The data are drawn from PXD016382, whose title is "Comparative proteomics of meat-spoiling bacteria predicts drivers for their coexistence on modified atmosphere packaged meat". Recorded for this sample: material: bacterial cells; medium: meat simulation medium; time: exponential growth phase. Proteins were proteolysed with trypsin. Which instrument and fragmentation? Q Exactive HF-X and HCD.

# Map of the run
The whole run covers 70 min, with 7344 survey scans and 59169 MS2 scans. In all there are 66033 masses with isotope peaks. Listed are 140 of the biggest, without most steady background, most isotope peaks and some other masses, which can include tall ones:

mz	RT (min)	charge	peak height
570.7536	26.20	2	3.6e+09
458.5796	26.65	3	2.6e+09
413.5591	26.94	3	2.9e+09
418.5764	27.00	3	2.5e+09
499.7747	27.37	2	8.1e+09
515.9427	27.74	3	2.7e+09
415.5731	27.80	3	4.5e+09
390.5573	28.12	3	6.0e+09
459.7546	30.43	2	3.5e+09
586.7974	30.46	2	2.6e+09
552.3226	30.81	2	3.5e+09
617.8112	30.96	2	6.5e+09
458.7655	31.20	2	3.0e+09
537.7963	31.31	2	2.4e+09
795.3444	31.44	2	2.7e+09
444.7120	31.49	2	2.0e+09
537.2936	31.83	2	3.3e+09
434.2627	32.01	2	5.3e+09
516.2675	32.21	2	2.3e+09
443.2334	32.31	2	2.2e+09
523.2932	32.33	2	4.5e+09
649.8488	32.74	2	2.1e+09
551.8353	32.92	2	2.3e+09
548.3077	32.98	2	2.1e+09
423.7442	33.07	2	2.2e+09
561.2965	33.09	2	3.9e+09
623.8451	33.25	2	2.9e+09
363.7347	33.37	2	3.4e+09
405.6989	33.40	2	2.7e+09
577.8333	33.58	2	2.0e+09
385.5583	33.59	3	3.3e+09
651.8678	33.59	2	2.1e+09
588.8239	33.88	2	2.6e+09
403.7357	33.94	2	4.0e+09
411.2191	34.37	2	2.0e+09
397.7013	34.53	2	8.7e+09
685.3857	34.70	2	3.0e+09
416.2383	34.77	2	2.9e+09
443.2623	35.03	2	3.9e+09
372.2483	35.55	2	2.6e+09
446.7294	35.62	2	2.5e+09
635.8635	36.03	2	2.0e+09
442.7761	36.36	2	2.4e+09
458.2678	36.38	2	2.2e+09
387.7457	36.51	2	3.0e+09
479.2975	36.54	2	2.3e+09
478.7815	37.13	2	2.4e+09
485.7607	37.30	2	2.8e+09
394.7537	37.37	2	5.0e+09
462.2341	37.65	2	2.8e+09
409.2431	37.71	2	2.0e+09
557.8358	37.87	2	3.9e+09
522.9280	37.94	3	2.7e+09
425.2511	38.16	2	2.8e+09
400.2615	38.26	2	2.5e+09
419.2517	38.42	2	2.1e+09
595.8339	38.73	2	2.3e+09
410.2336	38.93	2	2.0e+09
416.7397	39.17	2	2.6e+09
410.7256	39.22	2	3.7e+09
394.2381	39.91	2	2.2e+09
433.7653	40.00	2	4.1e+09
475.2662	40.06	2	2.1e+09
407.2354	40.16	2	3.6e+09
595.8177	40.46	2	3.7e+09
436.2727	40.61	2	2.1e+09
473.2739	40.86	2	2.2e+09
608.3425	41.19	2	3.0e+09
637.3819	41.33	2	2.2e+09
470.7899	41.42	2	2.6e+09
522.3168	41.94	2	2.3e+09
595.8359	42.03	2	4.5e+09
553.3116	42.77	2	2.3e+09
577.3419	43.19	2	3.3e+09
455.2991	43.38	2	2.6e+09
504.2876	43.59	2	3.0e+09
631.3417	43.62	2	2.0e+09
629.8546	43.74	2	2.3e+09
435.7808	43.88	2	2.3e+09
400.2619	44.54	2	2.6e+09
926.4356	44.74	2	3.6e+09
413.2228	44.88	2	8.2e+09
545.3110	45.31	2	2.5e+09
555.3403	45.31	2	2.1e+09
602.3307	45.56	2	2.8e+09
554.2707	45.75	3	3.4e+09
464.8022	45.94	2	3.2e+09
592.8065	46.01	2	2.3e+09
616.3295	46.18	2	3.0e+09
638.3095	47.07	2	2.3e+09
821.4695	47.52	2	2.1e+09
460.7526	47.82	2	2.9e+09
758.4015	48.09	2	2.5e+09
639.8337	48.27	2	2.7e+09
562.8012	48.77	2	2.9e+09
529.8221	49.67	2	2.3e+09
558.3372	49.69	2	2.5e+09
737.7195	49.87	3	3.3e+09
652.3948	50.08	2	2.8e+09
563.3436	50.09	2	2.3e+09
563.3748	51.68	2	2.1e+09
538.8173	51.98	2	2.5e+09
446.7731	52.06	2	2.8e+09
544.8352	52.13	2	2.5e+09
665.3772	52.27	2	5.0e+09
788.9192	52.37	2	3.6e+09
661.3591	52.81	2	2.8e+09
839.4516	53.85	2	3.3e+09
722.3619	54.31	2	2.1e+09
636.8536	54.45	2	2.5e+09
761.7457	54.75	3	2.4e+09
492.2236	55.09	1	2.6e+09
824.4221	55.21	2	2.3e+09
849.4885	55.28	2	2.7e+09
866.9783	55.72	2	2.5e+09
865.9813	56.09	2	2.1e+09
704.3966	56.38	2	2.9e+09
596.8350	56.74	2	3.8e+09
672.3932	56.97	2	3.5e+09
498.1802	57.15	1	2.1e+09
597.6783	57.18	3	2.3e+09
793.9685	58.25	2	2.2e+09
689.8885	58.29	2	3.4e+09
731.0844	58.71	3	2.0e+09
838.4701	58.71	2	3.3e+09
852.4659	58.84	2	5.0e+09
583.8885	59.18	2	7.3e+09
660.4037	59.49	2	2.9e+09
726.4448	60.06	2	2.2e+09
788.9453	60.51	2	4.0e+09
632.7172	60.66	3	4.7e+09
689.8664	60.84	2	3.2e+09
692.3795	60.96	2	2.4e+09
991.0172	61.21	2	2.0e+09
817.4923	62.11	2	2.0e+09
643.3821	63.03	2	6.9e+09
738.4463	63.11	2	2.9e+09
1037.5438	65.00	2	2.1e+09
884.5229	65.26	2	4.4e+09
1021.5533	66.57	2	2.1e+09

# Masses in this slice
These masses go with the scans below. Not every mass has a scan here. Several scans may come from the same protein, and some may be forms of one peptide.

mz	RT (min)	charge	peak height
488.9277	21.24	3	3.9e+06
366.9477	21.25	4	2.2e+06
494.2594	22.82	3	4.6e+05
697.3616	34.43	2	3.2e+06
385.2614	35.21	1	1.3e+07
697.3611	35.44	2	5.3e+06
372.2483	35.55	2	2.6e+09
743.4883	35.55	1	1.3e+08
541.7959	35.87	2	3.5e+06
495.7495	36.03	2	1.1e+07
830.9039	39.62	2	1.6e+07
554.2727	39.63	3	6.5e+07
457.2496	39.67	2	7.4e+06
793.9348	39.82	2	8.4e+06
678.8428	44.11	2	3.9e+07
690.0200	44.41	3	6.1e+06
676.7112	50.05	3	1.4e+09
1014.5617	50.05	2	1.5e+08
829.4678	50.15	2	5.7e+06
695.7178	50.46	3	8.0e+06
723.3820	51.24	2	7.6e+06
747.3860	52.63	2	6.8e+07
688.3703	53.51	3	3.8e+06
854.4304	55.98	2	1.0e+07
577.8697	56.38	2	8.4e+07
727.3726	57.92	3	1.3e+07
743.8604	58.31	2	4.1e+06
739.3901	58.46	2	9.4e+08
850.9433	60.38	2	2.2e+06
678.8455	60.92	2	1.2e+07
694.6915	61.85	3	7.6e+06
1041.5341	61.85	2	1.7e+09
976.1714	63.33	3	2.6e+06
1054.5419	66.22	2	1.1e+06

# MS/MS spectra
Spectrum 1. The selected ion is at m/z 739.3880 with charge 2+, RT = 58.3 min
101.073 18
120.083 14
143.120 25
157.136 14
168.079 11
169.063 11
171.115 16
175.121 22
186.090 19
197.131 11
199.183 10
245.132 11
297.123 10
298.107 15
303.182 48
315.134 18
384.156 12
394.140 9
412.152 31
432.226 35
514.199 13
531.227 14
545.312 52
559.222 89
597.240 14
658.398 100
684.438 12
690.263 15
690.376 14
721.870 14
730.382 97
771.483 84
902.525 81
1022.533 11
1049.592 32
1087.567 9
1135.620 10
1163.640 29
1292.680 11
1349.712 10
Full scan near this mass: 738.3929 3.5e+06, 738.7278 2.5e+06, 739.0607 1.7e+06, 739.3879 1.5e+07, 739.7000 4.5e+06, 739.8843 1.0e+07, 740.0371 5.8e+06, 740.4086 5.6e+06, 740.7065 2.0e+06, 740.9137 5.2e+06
Peptide matches: {"QGENFMILLEQR": "99%"}
Marked peaks:
101.073 a1
120.083 immonium F
168.079 b2-H2O
169.063 b2-NH3
175.121 y1
186.090 b2
297.123 b3-H2O
298.107 b3-NH3
303.182 y2
315.134 b3
412.152 b4-NH3
432.226 y3
545.312 y4
559.222 b5-NH3
658.398 y5
690.263 b6-NH3
730.382 precursor-H2O^2
771.483 y6
902.525 y7
1049.592 y8
1163.640 y9
1292.680 y10
1349.712 y11

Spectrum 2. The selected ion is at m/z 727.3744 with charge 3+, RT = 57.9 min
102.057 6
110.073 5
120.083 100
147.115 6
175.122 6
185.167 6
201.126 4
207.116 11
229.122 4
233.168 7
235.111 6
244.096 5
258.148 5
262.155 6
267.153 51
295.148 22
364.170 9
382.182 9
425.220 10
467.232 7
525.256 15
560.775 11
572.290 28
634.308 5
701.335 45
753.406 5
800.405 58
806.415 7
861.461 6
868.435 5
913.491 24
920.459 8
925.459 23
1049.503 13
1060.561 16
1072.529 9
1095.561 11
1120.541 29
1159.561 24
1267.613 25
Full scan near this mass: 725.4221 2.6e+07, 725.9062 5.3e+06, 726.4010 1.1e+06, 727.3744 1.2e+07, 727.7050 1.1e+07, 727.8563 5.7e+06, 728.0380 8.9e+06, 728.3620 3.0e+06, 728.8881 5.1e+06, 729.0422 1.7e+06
Peptide matches: {"SELHPEINEAFIVEFYSR": "99%"}
Marked peaks:
102.057 immonium E
110.073 immonium H
120.083 immonium F
175.122 y1
201.126 int(VE-CO)
229.122 int(VE)
244.096 int(NE)
262.155 y2
425.220 y3
467.232 b4
525.256 b9^2
560.775 b10^2
572.290 y4
634.308 b11^2
701.335 y5
800.405 y6
806.415 b7
913.491 y7
920.459 b8
1049.503 b9
1060.561 y8
1120.541 b10
1267.613 b11
Likely interfering peptide: FFSFGDAM[Oxidation]FLQK, 2+, precursor 727.36. Ions: y1 147.115, b2 295.148, b3 382.182, y6 753.406, y7 868.435, y8 925.459, y9 1072.529, y10 1159.561

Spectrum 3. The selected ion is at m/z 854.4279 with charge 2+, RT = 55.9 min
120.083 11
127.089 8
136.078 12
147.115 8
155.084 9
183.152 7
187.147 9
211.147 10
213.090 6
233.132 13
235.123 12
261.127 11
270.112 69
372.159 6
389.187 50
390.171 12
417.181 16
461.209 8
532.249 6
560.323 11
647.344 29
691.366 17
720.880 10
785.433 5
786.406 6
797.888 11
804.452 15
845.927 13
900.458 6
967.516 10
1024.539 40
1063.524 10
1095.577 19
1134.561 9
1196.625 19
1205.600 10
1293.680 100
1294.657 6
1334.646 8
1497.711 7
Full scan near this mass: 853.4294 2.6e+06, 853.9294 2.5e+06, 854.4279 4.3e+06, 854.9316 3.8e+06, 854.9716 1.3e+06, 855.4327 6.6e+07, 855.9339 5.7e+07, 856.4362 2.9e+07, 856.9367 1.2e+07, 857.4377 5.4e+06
Peptide matches: {"IPYEAAYDFYNTIK": "99%"}
Marked peaks:
120.083 immonium F
136.078 immonium Y
147.115 y1
183.152 a2
211.147 b2
785.433 y6
797.888 y13^2
900.458 y7
1063.524 y8
1134.561 y9
1205.600 y10
1334.646 y11
1497.711 y12

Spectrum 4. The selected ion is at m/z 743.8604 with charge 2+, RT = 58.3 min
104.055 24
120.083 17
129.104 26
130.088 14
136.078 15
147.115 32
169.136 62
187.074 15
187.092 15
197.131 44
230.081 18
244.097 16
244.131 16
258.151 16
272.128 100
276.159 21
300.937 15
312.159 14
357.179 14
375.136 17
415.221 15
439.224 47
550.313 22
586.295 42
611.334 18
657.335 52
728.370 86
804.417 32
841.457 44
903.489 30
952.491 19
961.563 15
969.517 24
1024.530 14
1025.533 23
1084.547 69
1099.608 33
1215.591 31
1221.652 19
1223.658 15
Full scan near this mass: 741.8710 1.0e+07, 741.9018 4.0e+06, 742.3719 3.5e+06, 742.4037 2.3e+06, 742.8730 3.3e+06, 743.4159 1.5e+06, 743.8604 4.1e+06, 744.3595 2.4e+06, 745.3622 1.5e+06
Peptide matches: {"GDVMDQIAAFYEK": "99%"}
Marked peaks:
104.055 immonium M
120.083 immonium F
129.104 y1-H2O
130.088 y1-NH3
136.078 immonium Y
147.115 y1
244.097 int(DQ)
244.131 a3
258.151 y2-H2O
272.128 b3
276.159 y2
357.179 int(DQI)
375.136 int(MDQ)
439.224 y3
586.295 y4
657.335 y5
728.370 y6
841.457 y7
952.491 y8-NH3
969.517 y8
1084.547 y9
1215.591 y10

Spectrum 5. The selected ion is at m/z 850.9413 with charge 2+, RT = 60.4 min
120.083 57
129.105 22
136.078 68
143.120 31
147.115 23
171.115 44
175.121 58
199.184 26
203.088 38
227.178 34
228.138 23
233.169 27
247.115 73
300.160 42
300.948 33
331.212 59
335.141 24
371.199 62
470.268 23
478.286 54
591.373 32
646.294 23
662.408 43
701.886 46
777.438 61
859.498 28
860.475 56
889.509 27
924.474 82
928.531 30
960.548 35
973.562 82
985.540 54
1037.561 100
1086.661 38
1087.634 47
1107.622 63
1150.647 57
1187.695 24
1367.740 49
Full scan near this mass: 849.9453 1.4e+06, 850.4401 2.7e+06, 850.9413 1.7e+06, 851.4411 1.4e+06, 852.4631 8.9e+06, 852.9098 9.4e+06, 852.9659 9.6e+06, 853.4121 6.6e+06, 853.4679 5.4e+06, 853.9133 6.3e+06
Peptide matches: {"YGNNTLLM[Oxidation]DALFGVR selected as M+1": "95%"}
Marked peaks:
120.083 immonium F
136.078 immonium Y
175.121 y1
203.088 b2-H2O
300.160 int(DAL)
331.212 y3
335.141 b3
478.286 y4
591.373 y5
646.294 b6-NH3
662.408 y6
777.438 y7
860.475 y8-CH4SO
924.474 y8
973.562 y9-CH4SO
1037.561 y9
1150.647 y10
1187.695 y11-CH4SO

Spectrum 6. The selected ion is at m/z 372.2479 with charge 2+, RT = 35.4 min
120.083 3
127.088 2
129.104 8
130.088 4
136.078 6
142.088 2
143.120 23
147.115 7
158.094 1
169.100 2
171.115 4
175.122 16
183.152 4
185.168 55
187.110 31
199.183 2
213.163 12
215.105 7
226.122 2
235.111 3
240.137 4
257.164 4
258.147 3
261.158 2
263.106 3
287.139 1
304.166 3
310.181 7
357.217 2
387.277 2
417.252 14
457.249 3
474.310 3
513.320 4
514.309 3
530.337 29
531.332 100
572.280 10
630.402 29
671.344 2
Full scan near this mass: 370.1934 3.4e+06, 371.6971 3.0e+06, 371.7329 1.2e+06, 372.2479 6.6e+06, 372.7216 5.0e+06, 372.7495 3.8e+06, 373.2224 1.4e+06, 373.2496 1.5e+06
Peptide matches: {"IVGSLVR": "99%"}
Marked peaks:
158.094 y1-NH3
175.122 y1
185.168 a2
213.163 b2
240.137 int(GSL-H2O)
257.164 y2-NH3
258.147 int(GSL)
357.217 b4
387.277 y3
474.310 y4
513.320 y5-H2O
514.309 y5-NH3
531.332 y5
630.402 y6

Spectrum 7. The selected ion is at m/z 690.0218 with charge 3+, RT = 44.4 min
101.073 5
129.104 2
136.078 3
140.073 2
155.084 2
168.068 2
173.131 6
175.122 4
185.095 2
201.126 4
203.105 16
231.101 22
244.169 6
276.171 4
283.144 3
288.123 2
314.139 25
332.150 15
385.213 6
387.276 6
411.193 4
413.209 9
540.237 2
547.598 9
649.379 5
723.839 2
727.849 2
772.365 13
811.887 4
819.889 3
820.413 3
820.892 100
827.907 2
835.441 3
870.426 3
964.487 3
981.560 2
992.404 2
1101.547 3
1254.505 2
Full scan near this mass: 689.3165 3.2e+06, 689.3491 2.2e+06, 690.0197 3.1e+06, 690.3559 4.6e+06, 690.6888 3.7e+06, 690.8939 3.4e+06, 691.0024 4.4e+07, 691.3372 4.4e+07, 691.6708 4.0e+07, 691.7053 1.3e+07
Peptide matches: {"ATQLSINGQYHDLGYYPK": "60%"}
Marked peaks:
136.078 immonium Y
155.084 b2-H2O
244.169 y2
283.144 b3-H2O
727.849 y12^2
827.907 y14^2

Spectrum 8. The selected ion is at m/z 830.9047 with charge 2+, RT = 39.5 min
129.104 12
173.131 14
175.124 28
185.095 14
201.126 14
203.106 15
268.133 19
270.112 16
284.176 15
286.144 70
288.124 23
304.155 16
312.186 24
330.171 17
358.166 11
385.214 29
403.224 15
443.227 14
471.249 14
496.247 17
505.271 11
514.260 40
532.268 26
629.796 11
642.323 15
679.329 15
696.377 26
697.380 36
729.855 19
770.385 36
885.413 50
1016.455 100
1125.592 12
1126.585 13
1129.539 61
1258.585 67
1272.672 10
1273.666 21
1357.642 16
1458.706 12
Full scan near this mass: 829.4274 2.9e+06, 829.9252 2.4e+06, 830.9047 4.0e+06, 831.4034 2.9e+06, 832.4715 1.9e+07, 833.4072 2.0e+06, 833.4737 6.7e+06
Peptide matches: {"TTTVEIMDQQAMHR": "99%"}
Marked peaks:
173.131 int(TV-CO)
175.124 y1
185.095 b2-H2O
201.126 int(TV)
203.106 b2
286.144 b3-H2O
304.155 b3
312.186 y2
330.171 int(TVE)
385.214 b4-H2O
403.224 b4
443.227 y3
514.260 y4
532.268 b5
629.796 y10^2
642.323 y5
679.329 y11^2
729.855 y12^2
770.385 y6
885.413 y7
1016.455 y8
1129.539 y9
1258.585 y10
1458.706 y12

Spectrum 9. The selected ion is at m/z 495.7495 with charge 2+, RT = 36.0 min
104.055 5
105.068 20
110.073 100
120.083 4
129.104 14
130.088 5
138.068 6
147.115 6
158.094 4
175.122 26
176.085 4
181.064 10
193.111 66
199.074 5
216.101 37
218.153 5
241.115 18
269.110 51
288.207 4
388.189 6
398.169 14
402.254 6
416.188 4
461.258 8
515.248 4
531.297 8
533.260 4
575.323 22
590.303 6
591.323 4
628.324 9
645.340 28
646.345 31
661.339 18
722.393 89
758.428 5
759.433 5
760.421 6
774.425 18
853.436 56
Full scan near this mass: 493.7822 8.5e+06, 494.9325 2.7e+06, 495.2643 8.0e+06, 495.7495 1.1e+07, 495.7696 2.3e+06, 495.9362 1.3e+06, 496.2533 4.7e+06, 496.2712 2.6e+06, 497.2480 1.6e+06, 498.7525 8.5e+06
Peptide matches: {"HMFGITER": "90%"}
Marked peaks:
104.055 immonium M
110.073 immonium H
120.083 immonium F
158.094 y1-NH3
175.122 y1
241.115 a2
269.110 b2
388.189 y3-NH3
398.169 b3-H2O
575.323 y5
722.393 y6
853.436 y7

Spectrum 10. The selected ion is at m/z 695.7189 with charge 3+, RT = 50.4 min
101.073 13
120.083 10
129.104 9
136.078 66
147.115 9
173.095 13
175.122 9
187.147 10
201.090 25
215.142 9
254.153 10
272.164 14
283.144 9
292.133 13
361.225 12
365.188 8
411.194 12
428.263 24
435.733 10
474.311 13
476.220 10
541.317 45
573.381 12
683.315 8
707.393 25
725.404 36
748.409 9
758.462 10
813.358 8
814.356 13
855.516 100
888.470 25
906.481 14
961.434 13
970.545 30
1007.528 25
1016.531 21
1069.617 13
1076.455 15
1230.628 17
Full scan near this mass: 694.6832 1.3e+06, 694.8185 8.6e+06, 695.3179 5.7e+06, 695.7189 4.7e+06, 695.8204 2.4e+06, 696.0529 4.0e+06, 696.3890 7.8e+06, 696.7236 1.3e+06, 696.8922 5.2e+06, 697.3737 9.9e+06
Peptide matches: {"[Carbamidomethyl]-RVDIPSYQVDPGQVISVR": "65%", "RVD[Carbamidomethyl]IPSYQVDPGQVISVR": "5%"}
Marked peaks for the first candidate:
101.073 immonium Q
136.078 immonium Y
175.122 y1
283.144 int(PGQ)
292.133 int(YQ)
361.225 y3
428.263 y8^2
435.733 b7-H2O^2
474.311 y4
476.220 int(PSYQ)
541.317 b4
573.381 y5
707.393 b6-H2O
725.404 b6
758.462 y7
855.516 y8
888.470 b7
906.481 b16^2
970.545 y9
1016.531 b8
1069.617 y10
1230.628 b10

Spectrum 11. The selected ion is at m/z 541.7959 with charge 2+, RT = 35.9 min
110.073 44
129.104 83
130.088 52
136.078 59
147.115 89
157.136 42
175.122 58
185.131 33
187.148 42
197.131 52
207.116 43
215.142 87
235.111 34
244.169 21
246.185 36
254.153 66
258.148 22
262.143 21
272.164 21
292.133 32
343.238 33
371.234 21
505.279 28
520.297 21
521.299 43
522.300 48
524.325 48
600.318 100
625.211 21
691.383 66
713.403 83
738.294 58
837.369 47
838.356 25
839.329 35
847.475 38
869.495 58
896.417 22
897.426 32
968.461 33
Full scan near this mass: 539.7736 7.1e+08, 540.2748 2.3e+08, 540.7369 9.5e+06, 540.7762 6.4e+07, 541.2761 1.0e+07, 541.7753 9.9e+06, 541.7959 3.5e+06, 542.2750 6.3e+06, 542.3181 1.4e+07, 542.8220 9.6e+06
Peptide matches: {"YAGVSVGSVSR selected as M+1": "99%"}
Marked peaks:
136.078 immonium Y
175.122 y1
207.116 a2
235.111 b2
292.133 b3
505.279 y5
691.383 y7
847.475 y9

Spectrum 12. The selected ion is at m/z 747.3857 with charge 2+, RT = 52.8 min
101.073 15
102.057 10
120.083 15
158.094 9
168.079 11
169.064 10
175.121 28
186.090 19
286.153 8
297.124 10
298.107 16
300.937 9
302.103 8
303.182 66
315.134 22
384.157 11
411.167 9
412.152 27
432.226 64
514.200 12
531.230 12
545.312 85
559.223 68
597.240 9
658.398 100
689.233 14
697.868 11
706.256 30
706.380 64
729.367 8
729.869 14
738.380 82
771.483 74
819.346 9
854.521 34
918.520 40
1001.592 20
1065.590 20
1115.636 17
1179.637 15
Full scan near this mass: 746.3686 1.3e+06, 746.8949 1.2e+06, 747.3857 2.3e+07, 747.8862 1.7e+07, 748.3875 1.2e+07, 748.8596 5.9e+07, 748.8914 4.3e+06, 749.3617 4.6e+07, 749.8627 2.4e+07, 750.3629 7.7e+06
Compared with scan 1, the neutral mass is about 16.00 Da heavier. Recurring here: that scan's b2, b3, y1, y2, y3, y4, y5 and y6. Moved by the same mass: scan 1's y7 to 918.520, y8 to 1065.590, y9 to 1179.637.
Peptide matches: {"QGENFM[Oxidation]ILLEQR": "99%"}
Marked peaks:
101.073 a1
102.057 immonium E
120.083 immonium F
158.094 a2
168.079 b2-H2O
169.064 b2-NH3
175.121 y1
186.090 b2
286.153 y2-NH3
297.124 b3-H2O
298.107 b3-NH3
303.182 y2
315.134 b3
411.167 b4-H2O
412.152 b4-NH3
432.226 y3
545.312 y4
559.223 b5-NH3
658.398 y5
706.256 b6-NH3
738.380 precursor-H2O^2
771.483 y6
819.346 b7-NH3
854.521 y7-CH4SO
918.520 y7
1001.592 y8-CH4SO
1065.590 y8
1115.636 y9-CH4SO
1179.637 y9

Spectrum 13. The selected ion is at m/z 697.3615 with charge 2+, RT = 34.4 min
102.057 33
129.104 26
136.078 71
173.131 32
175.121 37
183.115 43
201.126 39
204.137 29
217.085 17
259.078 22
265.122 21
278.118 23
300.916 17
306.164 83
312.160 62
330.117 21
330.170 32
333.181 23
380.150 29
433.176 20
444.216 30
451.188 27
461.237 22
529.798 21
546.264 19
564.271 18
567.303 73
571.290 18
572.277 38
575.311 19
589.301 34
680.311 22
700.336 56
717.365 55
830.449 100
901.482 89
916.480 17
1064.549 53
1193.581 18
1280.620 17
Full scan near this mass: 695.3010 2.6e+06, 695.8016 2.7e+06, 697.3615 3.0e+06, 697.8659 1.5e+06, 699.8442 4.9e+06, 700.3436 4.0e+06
Peptide matches: {"LSEYALQQQEK[Carbamidomethyl]": "40%", "LSEYALQQQE[Carbamidomethyl]K": "35%"}
Marked peaks for the first candidate:
102.057 immonium E
136.078 immonium Y
173.131 a2
183.115 b2-H2O
201.126 b2
204.137 y1
217.085 int(SE)
312.160 b3-H2O
330.170 b3
333.181 y2
380.150 int(SEY)
444.216 y3-NH3
451.188 int(SEYA)
461.237 y3
546.264 b5-H2O
564.271 b5
571.290 y4-H2O
572.277 y4-NH3
589.301 y4
700.336 y5-NH3
717.365 y5
830.449 y6
901.482 y7
1064.549 y8
1193.581 y9
1280.620 y10

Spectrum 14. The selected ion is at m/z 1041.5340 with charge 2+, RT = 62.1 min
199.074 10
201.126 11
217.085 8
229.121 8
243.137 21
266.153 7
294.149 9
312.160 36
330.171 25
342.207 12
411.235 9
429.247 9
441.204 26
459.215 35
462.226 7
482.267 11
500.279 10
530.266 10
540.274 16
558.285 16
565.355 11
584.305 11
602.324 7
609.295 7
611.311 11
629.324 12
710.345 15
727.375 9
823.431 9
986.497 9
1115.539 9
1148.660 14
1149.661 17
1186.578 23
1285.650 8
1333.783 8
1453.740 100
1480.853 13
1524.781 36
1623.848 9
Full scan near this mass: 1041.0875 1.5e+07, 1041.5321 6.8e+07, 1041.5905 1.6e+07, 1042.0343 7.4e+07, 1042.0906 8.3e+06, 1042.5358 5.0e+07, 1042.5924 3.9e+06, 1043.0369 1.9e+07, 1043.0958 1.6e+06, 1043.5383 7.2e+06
Peptide matches: {"ESLEVAPAVAEYLTFDAEK": "99%"}
Marked peaks:
199.074 b2-H2O
201.126 int(SL)
217.085 b2
229.121 int(EV)
243.137 int(LE)
312.160 b3-H2O
330.171 b3
342.207 int(LEV)
441.204 b4-H2O
459.215 b4
462.226 y4
540.274 b5-H2O
558.285 b5
609.295 y5
611.311 b6-H2O
629.324 b6
710.345 y6
727.375 y13^2
823.431 y7
986.497 y8
1115.539 y9
1186.578 y10
1285.650 y11
1453.740 y13
1524.781 y14
1623.848 y15

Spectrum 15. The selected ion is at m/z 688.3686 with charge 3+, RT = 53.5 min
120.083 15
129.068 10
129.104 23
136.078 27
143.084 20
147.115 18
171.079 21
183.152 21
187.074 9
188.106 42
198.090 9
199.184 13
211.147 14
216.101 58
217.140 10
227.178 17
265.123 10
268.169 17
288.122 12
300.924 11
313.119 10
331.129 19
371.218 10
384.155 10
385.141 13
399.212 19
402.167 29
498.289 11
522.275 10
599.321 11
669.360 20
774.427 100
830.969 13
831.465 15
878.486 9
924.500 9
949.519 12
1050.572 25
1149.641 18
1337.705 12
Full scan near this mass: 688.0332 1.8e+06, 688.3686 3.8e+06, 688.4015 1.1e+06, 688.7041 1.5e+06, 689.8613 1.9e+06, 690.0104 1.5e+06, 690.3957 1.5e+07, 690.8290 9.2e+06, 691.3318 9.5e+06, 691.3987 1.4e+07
Peptide matches: {"NTDALPLGMVTADKINNFK selected as M+1": "99%"}
Marked peaks:
120.083 immonium F
129.104 y1-H2O
147.115 y1
183.152 int(LP-CO)
187.074 int(DA)
188.106 a2
198.090 b2-H2O
211.147 int(LP)
216.101 b2
268.169 int(PLG)
288.122 int(TDA)
313.119 b3-H2O
331.129 b3
384.155 b4-H2O
385.141 b4-NH3
399.212 int(PLGM)
402.167 b4
522.275 y4
669.360 y12^2
774.427 y14^2
830.969 y15^2
831.465 y15^2 isotope
878.486 y7
949.519 y8
1050.572 y9
1149.641 y10
1337.705 y12

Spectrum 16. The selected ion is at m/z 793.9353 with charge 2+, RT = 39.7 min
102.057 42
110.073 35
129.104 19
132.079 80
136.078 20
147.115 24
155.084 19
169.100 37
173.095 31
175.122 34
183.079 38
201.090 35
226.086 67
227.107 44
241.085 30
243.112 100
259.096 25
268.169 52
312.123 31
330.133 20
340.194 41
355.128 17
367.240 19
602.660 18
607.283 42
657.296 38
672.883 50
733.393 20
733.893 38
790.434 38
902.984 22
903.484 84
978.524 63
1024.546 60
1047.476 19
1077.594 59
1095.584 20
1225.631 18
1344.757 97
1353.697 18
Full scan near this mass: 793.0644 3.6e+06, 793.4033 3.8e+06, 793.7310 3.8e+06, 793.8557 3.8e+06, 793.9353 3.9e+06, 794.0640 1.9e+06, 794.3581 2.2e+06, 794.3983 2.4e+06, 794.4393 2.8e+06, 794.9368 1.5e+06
Peptide matches: {"NQPAVVSTENVTLSK": "90%"}
Marked peaks:
102.057 immonium E
129.104 y1-H2O
147.115 y1
226.086 b2-NH3
243.112 b2
268.169 int(PAV)
367.240 int(PAVV)
672.883 y13^2
790.434 y7
978.524 y9
1077.594 y10
1344.757 y13

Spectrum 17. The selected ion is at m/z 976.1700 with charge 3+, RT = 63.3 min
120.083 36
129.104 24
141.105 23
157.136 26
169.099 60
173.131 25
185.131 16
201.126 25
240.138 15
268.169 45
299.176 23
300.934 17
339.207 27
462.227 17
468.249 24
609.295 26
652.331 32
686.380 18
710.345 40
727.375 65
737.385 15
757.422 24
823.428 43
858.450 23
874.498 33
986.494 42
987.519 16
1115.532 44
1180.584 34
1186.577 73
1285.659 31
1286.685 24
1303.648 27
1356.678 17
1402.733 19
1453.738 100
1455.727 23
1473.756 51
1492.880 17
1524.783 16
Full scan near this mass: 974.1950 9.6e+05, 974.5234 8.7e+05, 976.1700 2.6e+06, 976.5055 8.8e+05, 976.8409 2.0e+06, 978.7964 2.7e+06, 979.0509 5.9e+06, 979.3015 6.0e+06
Peptide matches: {"SLNN[Deamidated]SSIKESLEVAPAVAEYLTFDAEK": "45%", "SLN[Deamidated]NSSIKESLEVAPAVAEYLTFDAEK": "40%"}
Marked peaks for the first candidate:
120.083 immonium F
129.104 y1-H2O
141.105 int(AP-CO)
169.099 int(AP)
173.131 a2
201.126 b2
240.138 int(APA)
268.169 int(VAP)
339.207 int(VAPA)
462.227 y4
468.249 int(PAVAE)
609.295 y5
652.331 b12^2
710.345 y6
727.375 y13^2
737.385 b14^2
823.428 y7
986.494 y8
1115.532 y9
1186.577 y10
1285.659 y11
1303.648 b12
1356.678 y12
1402.733 b13
1453.738 y13
1473.756 b14
1524.783 y14

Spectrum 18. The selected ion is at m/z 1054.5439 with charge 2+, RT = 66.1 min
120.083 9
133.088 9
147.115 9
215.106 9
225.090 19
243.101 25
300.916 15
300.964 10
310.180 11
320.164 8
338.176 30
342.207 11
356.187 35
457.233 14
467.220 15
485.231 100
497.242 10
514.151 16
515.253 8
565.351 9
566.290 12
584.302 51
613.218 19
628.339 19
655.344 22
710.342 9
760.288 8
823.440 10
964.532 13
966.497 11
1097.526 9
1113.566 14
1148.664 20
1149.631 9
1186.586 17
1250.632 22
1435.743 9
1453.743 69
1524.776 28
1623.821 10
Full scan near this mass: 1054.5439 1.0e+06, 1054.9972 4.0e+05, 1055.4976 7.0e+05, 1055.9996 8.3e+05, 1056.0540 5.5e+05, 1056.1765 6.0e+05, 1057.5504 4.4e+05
Peptide matches: {"[Delta:H(2)C(2)]-ESLEVAPAVAEYLTFDAEK": "40%"}
Marked peaks:
120.083 immonium F
147.115 y1
215.106 a2
225.090 b2-H2O
243.101 b2
338.176 b3-H2O
342.207 int(LEV)
356.187 b3
457.233 a4
467.220 b4-H2O
485.231 b4
566.290 b5-H2O
584.302 b5
655.344 b6
710.342 y6
1097.526 y9-H2O
1186.586 y10
1435.743 y13-H2O
1453.743 y13
1524.776 y14

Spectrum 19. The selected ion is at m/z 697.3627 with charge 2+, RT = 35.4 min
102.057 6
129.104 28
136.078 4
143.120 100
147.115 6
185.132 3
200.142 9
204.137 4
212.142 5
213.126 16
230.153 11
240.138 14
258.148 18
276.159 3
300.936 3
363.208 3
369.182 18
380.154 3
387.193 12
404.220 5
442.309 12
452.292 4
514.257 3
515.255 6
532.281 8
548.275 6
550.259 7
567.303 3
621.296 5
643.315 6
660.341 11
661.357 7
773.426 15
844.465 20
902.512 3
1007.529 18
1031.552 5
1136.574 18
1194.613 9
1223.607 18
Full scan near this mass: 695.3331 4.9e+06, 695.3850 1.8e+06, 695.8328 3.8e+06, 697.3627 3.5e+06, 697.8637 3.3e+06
Peptide matches: {"[Carbamidomethyl]-LSEYALQQQEK": "85%"}
Marked peaks:
102.057 immonium E
129.104 y1-H2O
136.078 immonium Y
143.120 a1
147.115 y1
185.132 int(AL)
230.153 a2
240.138 b2-H2O
258.148 b2
276.159 y2
369.182 b3-H2O
387.193 b3
404.220 y3
515.255 y4-NH3
532.281 y4
550.259 b4
621.296 b5
643.315 y5-NH3
660.341 y5
773.426 y6
844.465 y7
1007.529 y8
1136.574 y9
1223.607 y10

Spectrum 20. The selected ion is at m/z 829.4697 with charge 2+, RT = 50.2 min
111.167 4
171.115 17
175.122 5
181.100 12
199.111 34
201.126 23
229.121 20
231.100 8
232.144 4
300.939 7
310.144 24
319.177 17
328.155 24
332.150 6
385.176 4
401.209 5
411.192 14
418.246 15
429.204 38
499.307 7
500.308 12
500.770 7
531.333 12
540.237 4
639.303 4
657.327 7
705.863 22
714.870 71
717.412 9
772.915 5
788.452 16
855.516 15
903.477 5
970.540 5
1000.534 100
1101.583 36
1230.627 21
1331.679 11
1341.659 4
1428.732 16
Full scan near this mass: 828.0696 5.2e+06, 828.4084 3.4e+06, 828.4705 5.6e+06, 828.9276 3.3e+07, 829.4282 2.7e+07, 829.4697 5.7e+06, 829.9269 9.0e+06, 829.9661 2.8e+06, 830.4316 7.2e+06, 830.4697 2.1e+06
Peptide matches: {"IPSYQVDPGQVISVR": "50%"}
Marked peaks:
175.122 y1
772.915 y14^2
855.516 y8
970.540 y9

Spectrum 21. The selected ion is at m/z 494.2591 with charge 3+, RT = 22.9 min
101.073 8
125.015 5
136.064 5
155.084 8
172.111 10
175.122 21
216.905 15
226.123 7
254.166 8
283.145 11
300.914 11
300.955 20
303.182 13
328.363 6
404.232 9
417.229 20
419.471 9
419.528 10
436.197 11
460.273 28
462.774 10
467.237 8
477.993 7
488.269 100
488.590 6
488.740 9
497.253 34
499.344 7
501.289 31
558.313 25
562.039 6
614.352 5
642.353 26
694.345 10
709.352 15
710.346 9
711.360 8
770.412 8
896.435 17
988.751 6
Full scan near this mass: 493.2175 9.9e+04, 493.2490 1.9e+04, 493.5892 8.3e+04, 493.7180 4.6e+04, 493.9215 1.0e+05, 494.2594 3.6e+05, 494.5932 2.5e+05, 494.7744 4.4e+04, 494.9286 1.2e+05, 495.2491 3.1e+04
Peptide matches: {"RPYAPGQH[Oxidation]GPTQR": "75%"}
Marked peaks:
101.073 immonium Q
155.084 int(PG)
175.122 y1
226.123 int(APG)
254.166 b2
283.145 int(PGQ)
303.182 y2
404.232 y3
417.229 b3
436.197 int(PGQH[Oxidation])
460.273 a4
488.269 b4
488.590 precursor-NH3^3
488.740 y9-NH3^2
497.253 y9^2
501.289 y4
558.313 y5
614.352 a6
642.353 b6
694.345 y6-NH3
711.360 y6
770.412 b7
896.435 y8

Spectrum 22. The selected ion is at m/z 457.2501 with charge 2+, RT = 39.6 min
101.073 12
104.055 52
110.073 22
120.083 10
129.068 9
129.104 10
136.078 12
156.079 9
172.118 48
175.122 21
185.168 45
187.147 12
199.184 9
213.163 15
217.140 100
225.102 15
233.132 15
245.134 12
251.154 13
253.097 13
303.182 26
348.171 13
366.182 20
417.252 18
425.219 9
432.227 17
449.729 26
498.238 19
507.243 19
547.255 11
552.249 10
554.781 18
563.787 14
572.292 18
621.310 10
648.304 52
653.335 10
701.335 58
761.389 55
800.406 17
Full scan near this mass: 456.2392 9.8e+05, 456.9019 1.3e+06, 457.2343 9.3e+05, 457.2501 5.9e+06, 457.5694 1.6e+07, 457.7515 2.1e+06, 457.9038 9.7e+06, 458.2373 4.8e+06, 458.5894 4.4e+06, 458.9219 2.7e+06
Compared with scan 2, this peptide measures about 1266.62 Da lighter. The peaks in common include scan 2's y1, y3, y4, y5 and y6.
Peptide matches: {"IVEFYSR": "99%"}
Marked peaks:
120.083 immonium F
136.078 immonium Y
175.122 y1
185.168 a2
213.163 b2
425.219 y3
572.292 y4
701.335 y5
800.406 y6

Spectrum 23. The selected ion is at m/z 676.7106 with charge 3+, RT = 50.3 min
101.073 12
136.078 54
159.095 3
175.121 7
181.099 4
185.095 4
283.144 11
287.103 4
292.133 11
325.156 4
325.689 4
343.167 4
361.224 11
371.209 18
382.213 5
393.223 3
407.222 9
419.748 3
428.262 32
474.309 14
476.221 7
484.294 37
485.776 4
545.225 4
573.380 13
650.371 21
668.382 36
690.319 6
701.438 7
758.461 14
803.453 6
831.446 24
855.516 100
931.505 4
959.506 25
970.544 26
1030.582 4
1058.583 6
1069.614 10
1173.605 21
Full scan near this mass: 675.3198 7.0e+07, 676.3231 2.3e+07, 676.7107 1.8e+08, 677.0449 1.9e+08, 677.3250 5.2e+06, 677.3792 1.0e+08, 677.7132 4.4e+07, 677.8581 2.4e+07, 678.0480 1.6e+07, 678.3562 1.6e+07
Peptide matches: {"RVDIPSYQVDPGQVISVR": "99%"}
Marked peaks:
101.073 immonium Q
136.078 immonium Y
175.121 y1
185.095 int(PS)
283.144 int(PGQ)
292.133 int(YQ)
325.689 b6-H2O^2
343.167 int(QVD)
361.224 y3
371.209 b3
382.213 int(PGQV)
407.222 b7-H2O^2
419.748 y8-NH3^2
428.262 y8^2
474.309 y4
476.221 int(PSYQ)
484.294 b4
485.776 y9^2
573.380 y5
650.371 b6-H2O
668.382 b6
690.319 int(PSYQVD)
701.438 y6
758.461 y7
803.453 a7
831.446 b7
855.516 y8
931.505 a8
959.506 b8
970.544 y9
1030.582 a9
1058.583 b9
1069.614 y10
1173.605 b10

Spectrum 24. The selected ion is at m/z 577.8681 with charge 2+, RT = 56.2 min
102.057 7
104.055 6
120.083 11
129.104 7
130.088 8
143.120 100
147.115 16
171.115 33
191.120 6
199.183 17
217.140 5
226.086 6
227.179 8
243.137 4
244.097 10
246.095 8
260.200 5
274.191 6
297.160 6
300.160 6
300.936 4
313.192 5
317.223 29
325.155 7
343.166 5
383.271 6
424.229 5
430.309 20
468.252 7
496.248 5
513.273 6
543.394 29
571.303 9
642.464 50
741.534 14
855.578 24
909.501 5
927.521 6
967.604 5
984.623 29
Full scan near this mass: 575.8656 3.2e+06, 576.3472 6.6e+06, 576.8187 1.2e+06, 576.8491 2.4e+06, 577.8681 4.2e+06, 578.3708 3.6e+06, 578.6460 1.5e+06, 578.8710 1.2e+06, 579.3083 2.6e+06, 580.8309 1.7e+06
Peptide matches: {"GIENVVLIGIK": "99%"}
Marked peaks:
102.057 immonium E
129.104 y1-H2O
130.088 y1-NH3
143.120 a2
147.115 y1
171.115 b2
199.183 int(LI-CO)
226.086 int(EN-H2O)
227.179 int(LI)
243.137 int(IE)
244.097 int(EN)
260.200 y2
300.160 b3
313.192 int(NVV)
317.223 y3
325.155 int(ENV-H2O)
343.166 int(ENV)
383.271 int(VLIG)
430.309 y4
496.248 b5-NH3
513.273 b5
543.394 y5
642.464 y6
741.534 y7
855.578 y8
967.604 y9-NH3
984.623 y9

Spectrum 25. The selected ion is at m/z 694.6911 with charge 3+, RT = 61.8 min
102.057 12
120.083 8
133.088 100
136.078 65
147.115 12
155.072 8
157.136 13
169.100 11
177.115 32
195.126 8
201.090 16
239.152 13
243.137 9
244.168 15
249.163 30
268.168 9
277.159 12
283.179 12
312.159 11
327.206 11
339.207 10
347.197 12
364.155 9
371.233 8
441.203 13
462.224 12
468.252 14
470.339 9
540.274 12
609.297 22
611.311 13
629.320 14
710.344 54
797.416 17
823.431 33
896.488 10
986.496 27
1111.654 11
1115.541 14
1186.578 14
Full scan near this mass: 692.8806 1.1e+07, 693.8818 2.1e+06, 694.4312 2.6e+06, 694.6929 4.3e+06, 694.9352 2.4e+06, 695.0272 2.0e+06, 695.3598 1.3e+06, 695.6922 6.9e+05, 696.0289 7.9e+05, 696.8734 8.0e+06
Same neutral mass as scan 14, in a different charge state and at about the same time. Recurring here: scan 14's b6, y4, y5, y6, y7, y8, y9 and y10.
Peptide matches: {"ESLEVAPAVAEYLTFDAEK": "99%"}
Marked peaks:
102.057 a1
120.083 immonium F
136.078 immonium Y
147.115 y1
169.100 int(AP)
201.090 int(AE)
243.137 int(LE)
249.163 int(YL-CO)
268.168 int(VAP)
277.159 int(YL)
312.159 b3-H2O
339.207 int(VAPA)
347.197 y3
364.155 int(AEY)
441.203 b4-H2O
462.224 y4
468.252 int(PAVAE)
540.274 b5-H2O
609.297 y5
611.311 b6-H2O
629.320 b6
710.344 y6
797.416 b8
823.431 y7
896.488 b9
986.496 y8
1115.541 y9
1186.578 y10

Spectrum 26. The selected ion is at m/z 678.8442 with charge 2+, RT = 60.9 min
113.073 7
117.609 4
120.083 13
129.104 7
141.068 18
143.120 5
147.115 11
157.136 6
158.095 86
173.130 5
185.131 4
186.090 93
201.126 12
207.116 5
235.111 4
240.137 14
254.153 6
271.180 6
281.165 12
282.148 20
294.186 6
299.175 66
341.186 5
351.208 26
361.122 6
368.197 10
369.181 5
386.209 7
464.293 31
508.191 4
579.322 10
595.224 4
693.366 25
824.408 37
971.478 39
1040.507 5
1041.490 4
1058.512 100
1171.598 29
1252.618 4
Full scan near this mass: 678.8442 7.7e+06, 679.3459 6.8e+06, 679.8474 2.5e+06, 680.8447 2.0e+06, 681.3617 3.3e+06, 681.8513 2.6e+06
Peptide matches: {"NALSFMNDLGFK": "99%"}
Marked peaks:
120.083 immonium F
129.104 y1-H2O
147.115 y1
157.136 int(AL-CO)
158.095 a2
173.130 int(LS-CO)
185.131 int(AL)
186.090 b2
201.126 int(LS)
207.116 int(SF-CO)
235.111 int(SF)
271.180 a3
281.165 b3-H2O
282.148 b3-NH3
294.186 y2
299.175 b3
351.208 y3
361.122 int(MND)
368.197 b4-H2O
369.181 b4-NH3
386.209 b4
464.293 y4
508.191 int(FMND)
579.322 y5
693.366 y6
824.408 y7
971.478 y8
1040.507 y9-H2O
1041.490 y9-NH3
1058.512 y9
1171.598 y10

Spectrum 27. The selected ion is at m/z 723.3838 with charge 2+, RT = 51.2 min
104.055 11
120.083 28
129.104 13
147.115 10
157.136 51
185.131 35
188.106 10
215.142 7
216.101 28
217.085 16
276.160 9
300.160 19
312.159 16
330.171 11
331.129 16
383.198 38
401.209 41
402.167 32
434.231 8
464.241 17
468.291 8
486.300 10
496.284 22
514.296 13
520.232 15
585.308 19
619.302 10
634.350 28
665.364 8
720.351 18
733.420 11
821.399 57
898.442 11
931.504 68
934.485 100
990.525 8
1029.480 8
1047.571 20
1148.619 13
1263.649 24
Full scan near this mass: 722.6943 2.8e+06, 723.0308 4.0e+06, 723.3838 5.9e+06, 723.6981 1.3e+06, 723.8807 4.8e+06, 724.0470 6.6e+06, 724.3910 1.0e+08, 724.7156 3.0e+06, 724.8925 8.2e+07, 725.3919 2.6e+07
Peptide matches: {"NTDALPLGMVTADK": "90%"}
Marked peaks:
104.055 immonium M
129.104 y1-H2O
147.115 y1
188.106 a2
216.101 b2
300.160 int(DAL)
331.129 b3
401.209 int(TDAL)
402.167 b4
434.231 y4
931.504 y9

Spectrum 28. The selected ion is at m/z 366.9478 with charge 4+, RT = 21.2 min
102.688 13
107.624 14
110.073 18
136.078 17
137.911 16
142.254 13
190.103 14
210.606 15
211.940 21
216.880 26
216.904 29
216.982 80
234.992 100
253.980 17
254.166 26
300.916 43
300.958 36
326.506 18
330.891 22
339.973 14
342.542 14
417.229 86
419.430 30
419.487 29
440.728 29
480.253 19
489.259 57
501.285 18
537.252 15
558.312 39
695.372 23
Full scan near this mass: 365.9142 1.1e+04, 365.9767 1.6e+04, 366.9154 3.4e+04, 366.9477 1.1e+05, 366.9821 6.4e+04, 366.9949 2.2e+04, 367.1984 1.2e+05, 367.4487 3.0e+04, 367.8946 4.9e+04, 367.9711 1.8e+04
Peptide matches: {"RPYAPGQHGPTQR": "99%"}
Marked peaks:
110.073 immonium H
136.078 immonium Y
254.166 b2
326.506 y9^3
417.229 b3
440.728 y8^2
480.253 y9-H2O^2
489.259 y9^2
501.285 y4
558.312 y5
695.372 y6

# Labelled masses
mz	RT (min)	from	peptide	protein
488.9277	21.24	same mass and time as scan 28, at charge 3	RPYAPGQHGPTQR	rpsD
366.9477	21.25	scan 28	RPYAPGQHGPTQR	rpsD
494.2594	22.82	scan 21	RPYAPGQH[Oxidation]GPTQR (uncertain)	rpsD, if the peptide is right
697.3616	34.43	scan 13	LSEYALQQQEK[Carbamidomethyl] (only a guess)	rpsD, if the peptide is right
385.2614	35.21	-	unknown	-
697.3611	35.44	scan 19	[Carbamidomethyl]-LSEYALQQQEK	rpsD
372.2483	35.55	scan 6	IVGSLVR	rpsD
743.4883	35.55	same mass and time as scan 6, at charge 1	IVGSLVR	rpsD
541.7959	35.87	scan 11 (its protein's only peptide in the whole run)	YAGVSVGSVSR selected as M+1	LacI family transcriptional regulator (A0A1D2KCZ1) (rests on one peptide)
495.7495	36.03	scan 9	HMFGITER	rpsD
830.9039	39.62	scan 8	TTTVEIMDQQAMHR	pyrR
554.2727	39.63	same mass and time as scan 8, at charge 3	TTTVEIMDQQAMHR	pyrR
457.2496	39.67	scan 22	IVEFYSR	rpsD
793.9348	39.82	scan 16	NQPAVVSTENVTLSK	Copper ABC transporter permease (A0A1D2LZ09)
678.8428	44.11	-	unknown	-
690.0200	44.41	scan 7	ATQLSINGQYHDLGYYPK (uncertain)	Copper ABC transporter permease (A0A1D2LZ09), if the peptide is right
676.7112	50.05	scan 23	RVDIPSYQVDPGQVISVR	rpsD
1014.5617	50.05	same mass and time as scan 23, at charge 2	RVDIPSYQVDPGQVISVR	rpsD
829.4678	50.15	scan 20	IPSYQVDPGQVISVR (uncertain)	rpsD, if the peptide is right
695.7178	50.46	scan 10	[Carbamidomethyl]-RVDIPSYQVDPGQVISVR (uncertain)	rpsD, if the peptide is right
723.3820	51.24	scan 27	NTDALPLGMVTADK	Copper ABC transporter permease (A0A1D2LZ09)
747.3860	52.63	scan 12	QGENFM[Oxidation]ILLEQR	rpsD
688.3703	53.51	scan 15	NTDALPLGMVTADKINNFK selected as M+1	Copper ABC transporter permease (A0A1D2LZ09)
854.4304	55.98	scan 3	IPYEAAYDFYNTIK	S9 family serine peptidase (A0A1D2L570)
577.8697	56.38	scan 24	GIENVVLIGIK	pyrR
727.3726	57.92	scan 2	SELHPEINEAFIVEFYSR	rpsD
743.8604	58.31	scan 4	GDVMDQIAAFYEK	S9 family serine peptidase (A0A1D2L570)
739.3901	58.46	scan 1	QGENFMILLEQR	rpsD
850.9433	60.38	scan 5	YGNNTLLM[Oxidation]DALFGVR selected as M+1	Copper ABC transporter permease (A0A1D2LZ09)
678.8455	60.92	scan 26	NALSFMNDLGFK	Copper ABC transporter permease (A0A1D2LZ09)
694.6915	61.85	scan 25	ESLEVAPAVAEYLTFDAEK	rpsD
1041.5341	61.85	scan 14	ESLEVAPAVAEYLTFDAEK	rpsD
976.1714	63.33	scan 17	SLNN[Deamidated]SSIKESLEVAPAVAEYLTFDAEK (site uncertain)	rpsD
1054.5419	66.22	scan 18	[Delta:H(2)C(2)]-ESLEVAPAVAEYLTFDAEK (only a guess)	rpsD, if the peptide is right

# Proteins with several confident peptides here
- Scans 1, 2, 6, 9, 12, 14, 17, 19, 22, 23, 25 and 28: 10 peptides of Small ribosomal subunit protein uS4 (rpsD, A0A1D2KMZ7). These scans cover residues 29-41, 44-54, 59-66, 82-93, 125-142, 145-178 and 183-200 of its 200 residues. Scans 10, 13, 18, 20 and 21 may belong here too.
- Scans 3 and 4: 2 peptides of S9 family serine peptidase (CNY62_04980, A0A1D2L570). These scans cover residues 202-215 and 237-249 of its 254 residues.
- Scans 5, 15, 16, 26 and 27: 5 peptides of Copper ABC transporter permease (CNY62_04030, A0A1D2LZ09). These scans cover residues 530-541, 551-565, 592-610 and 638-652 of its 870 residues. Scan 7 may belong here too.
- Scans 8 and 24: 2 peptides of Bifunctional protein PyrR (pyrR, A0A1D2KVV7). These scans cover residues 2-15 and 30-40 of its 184 residues.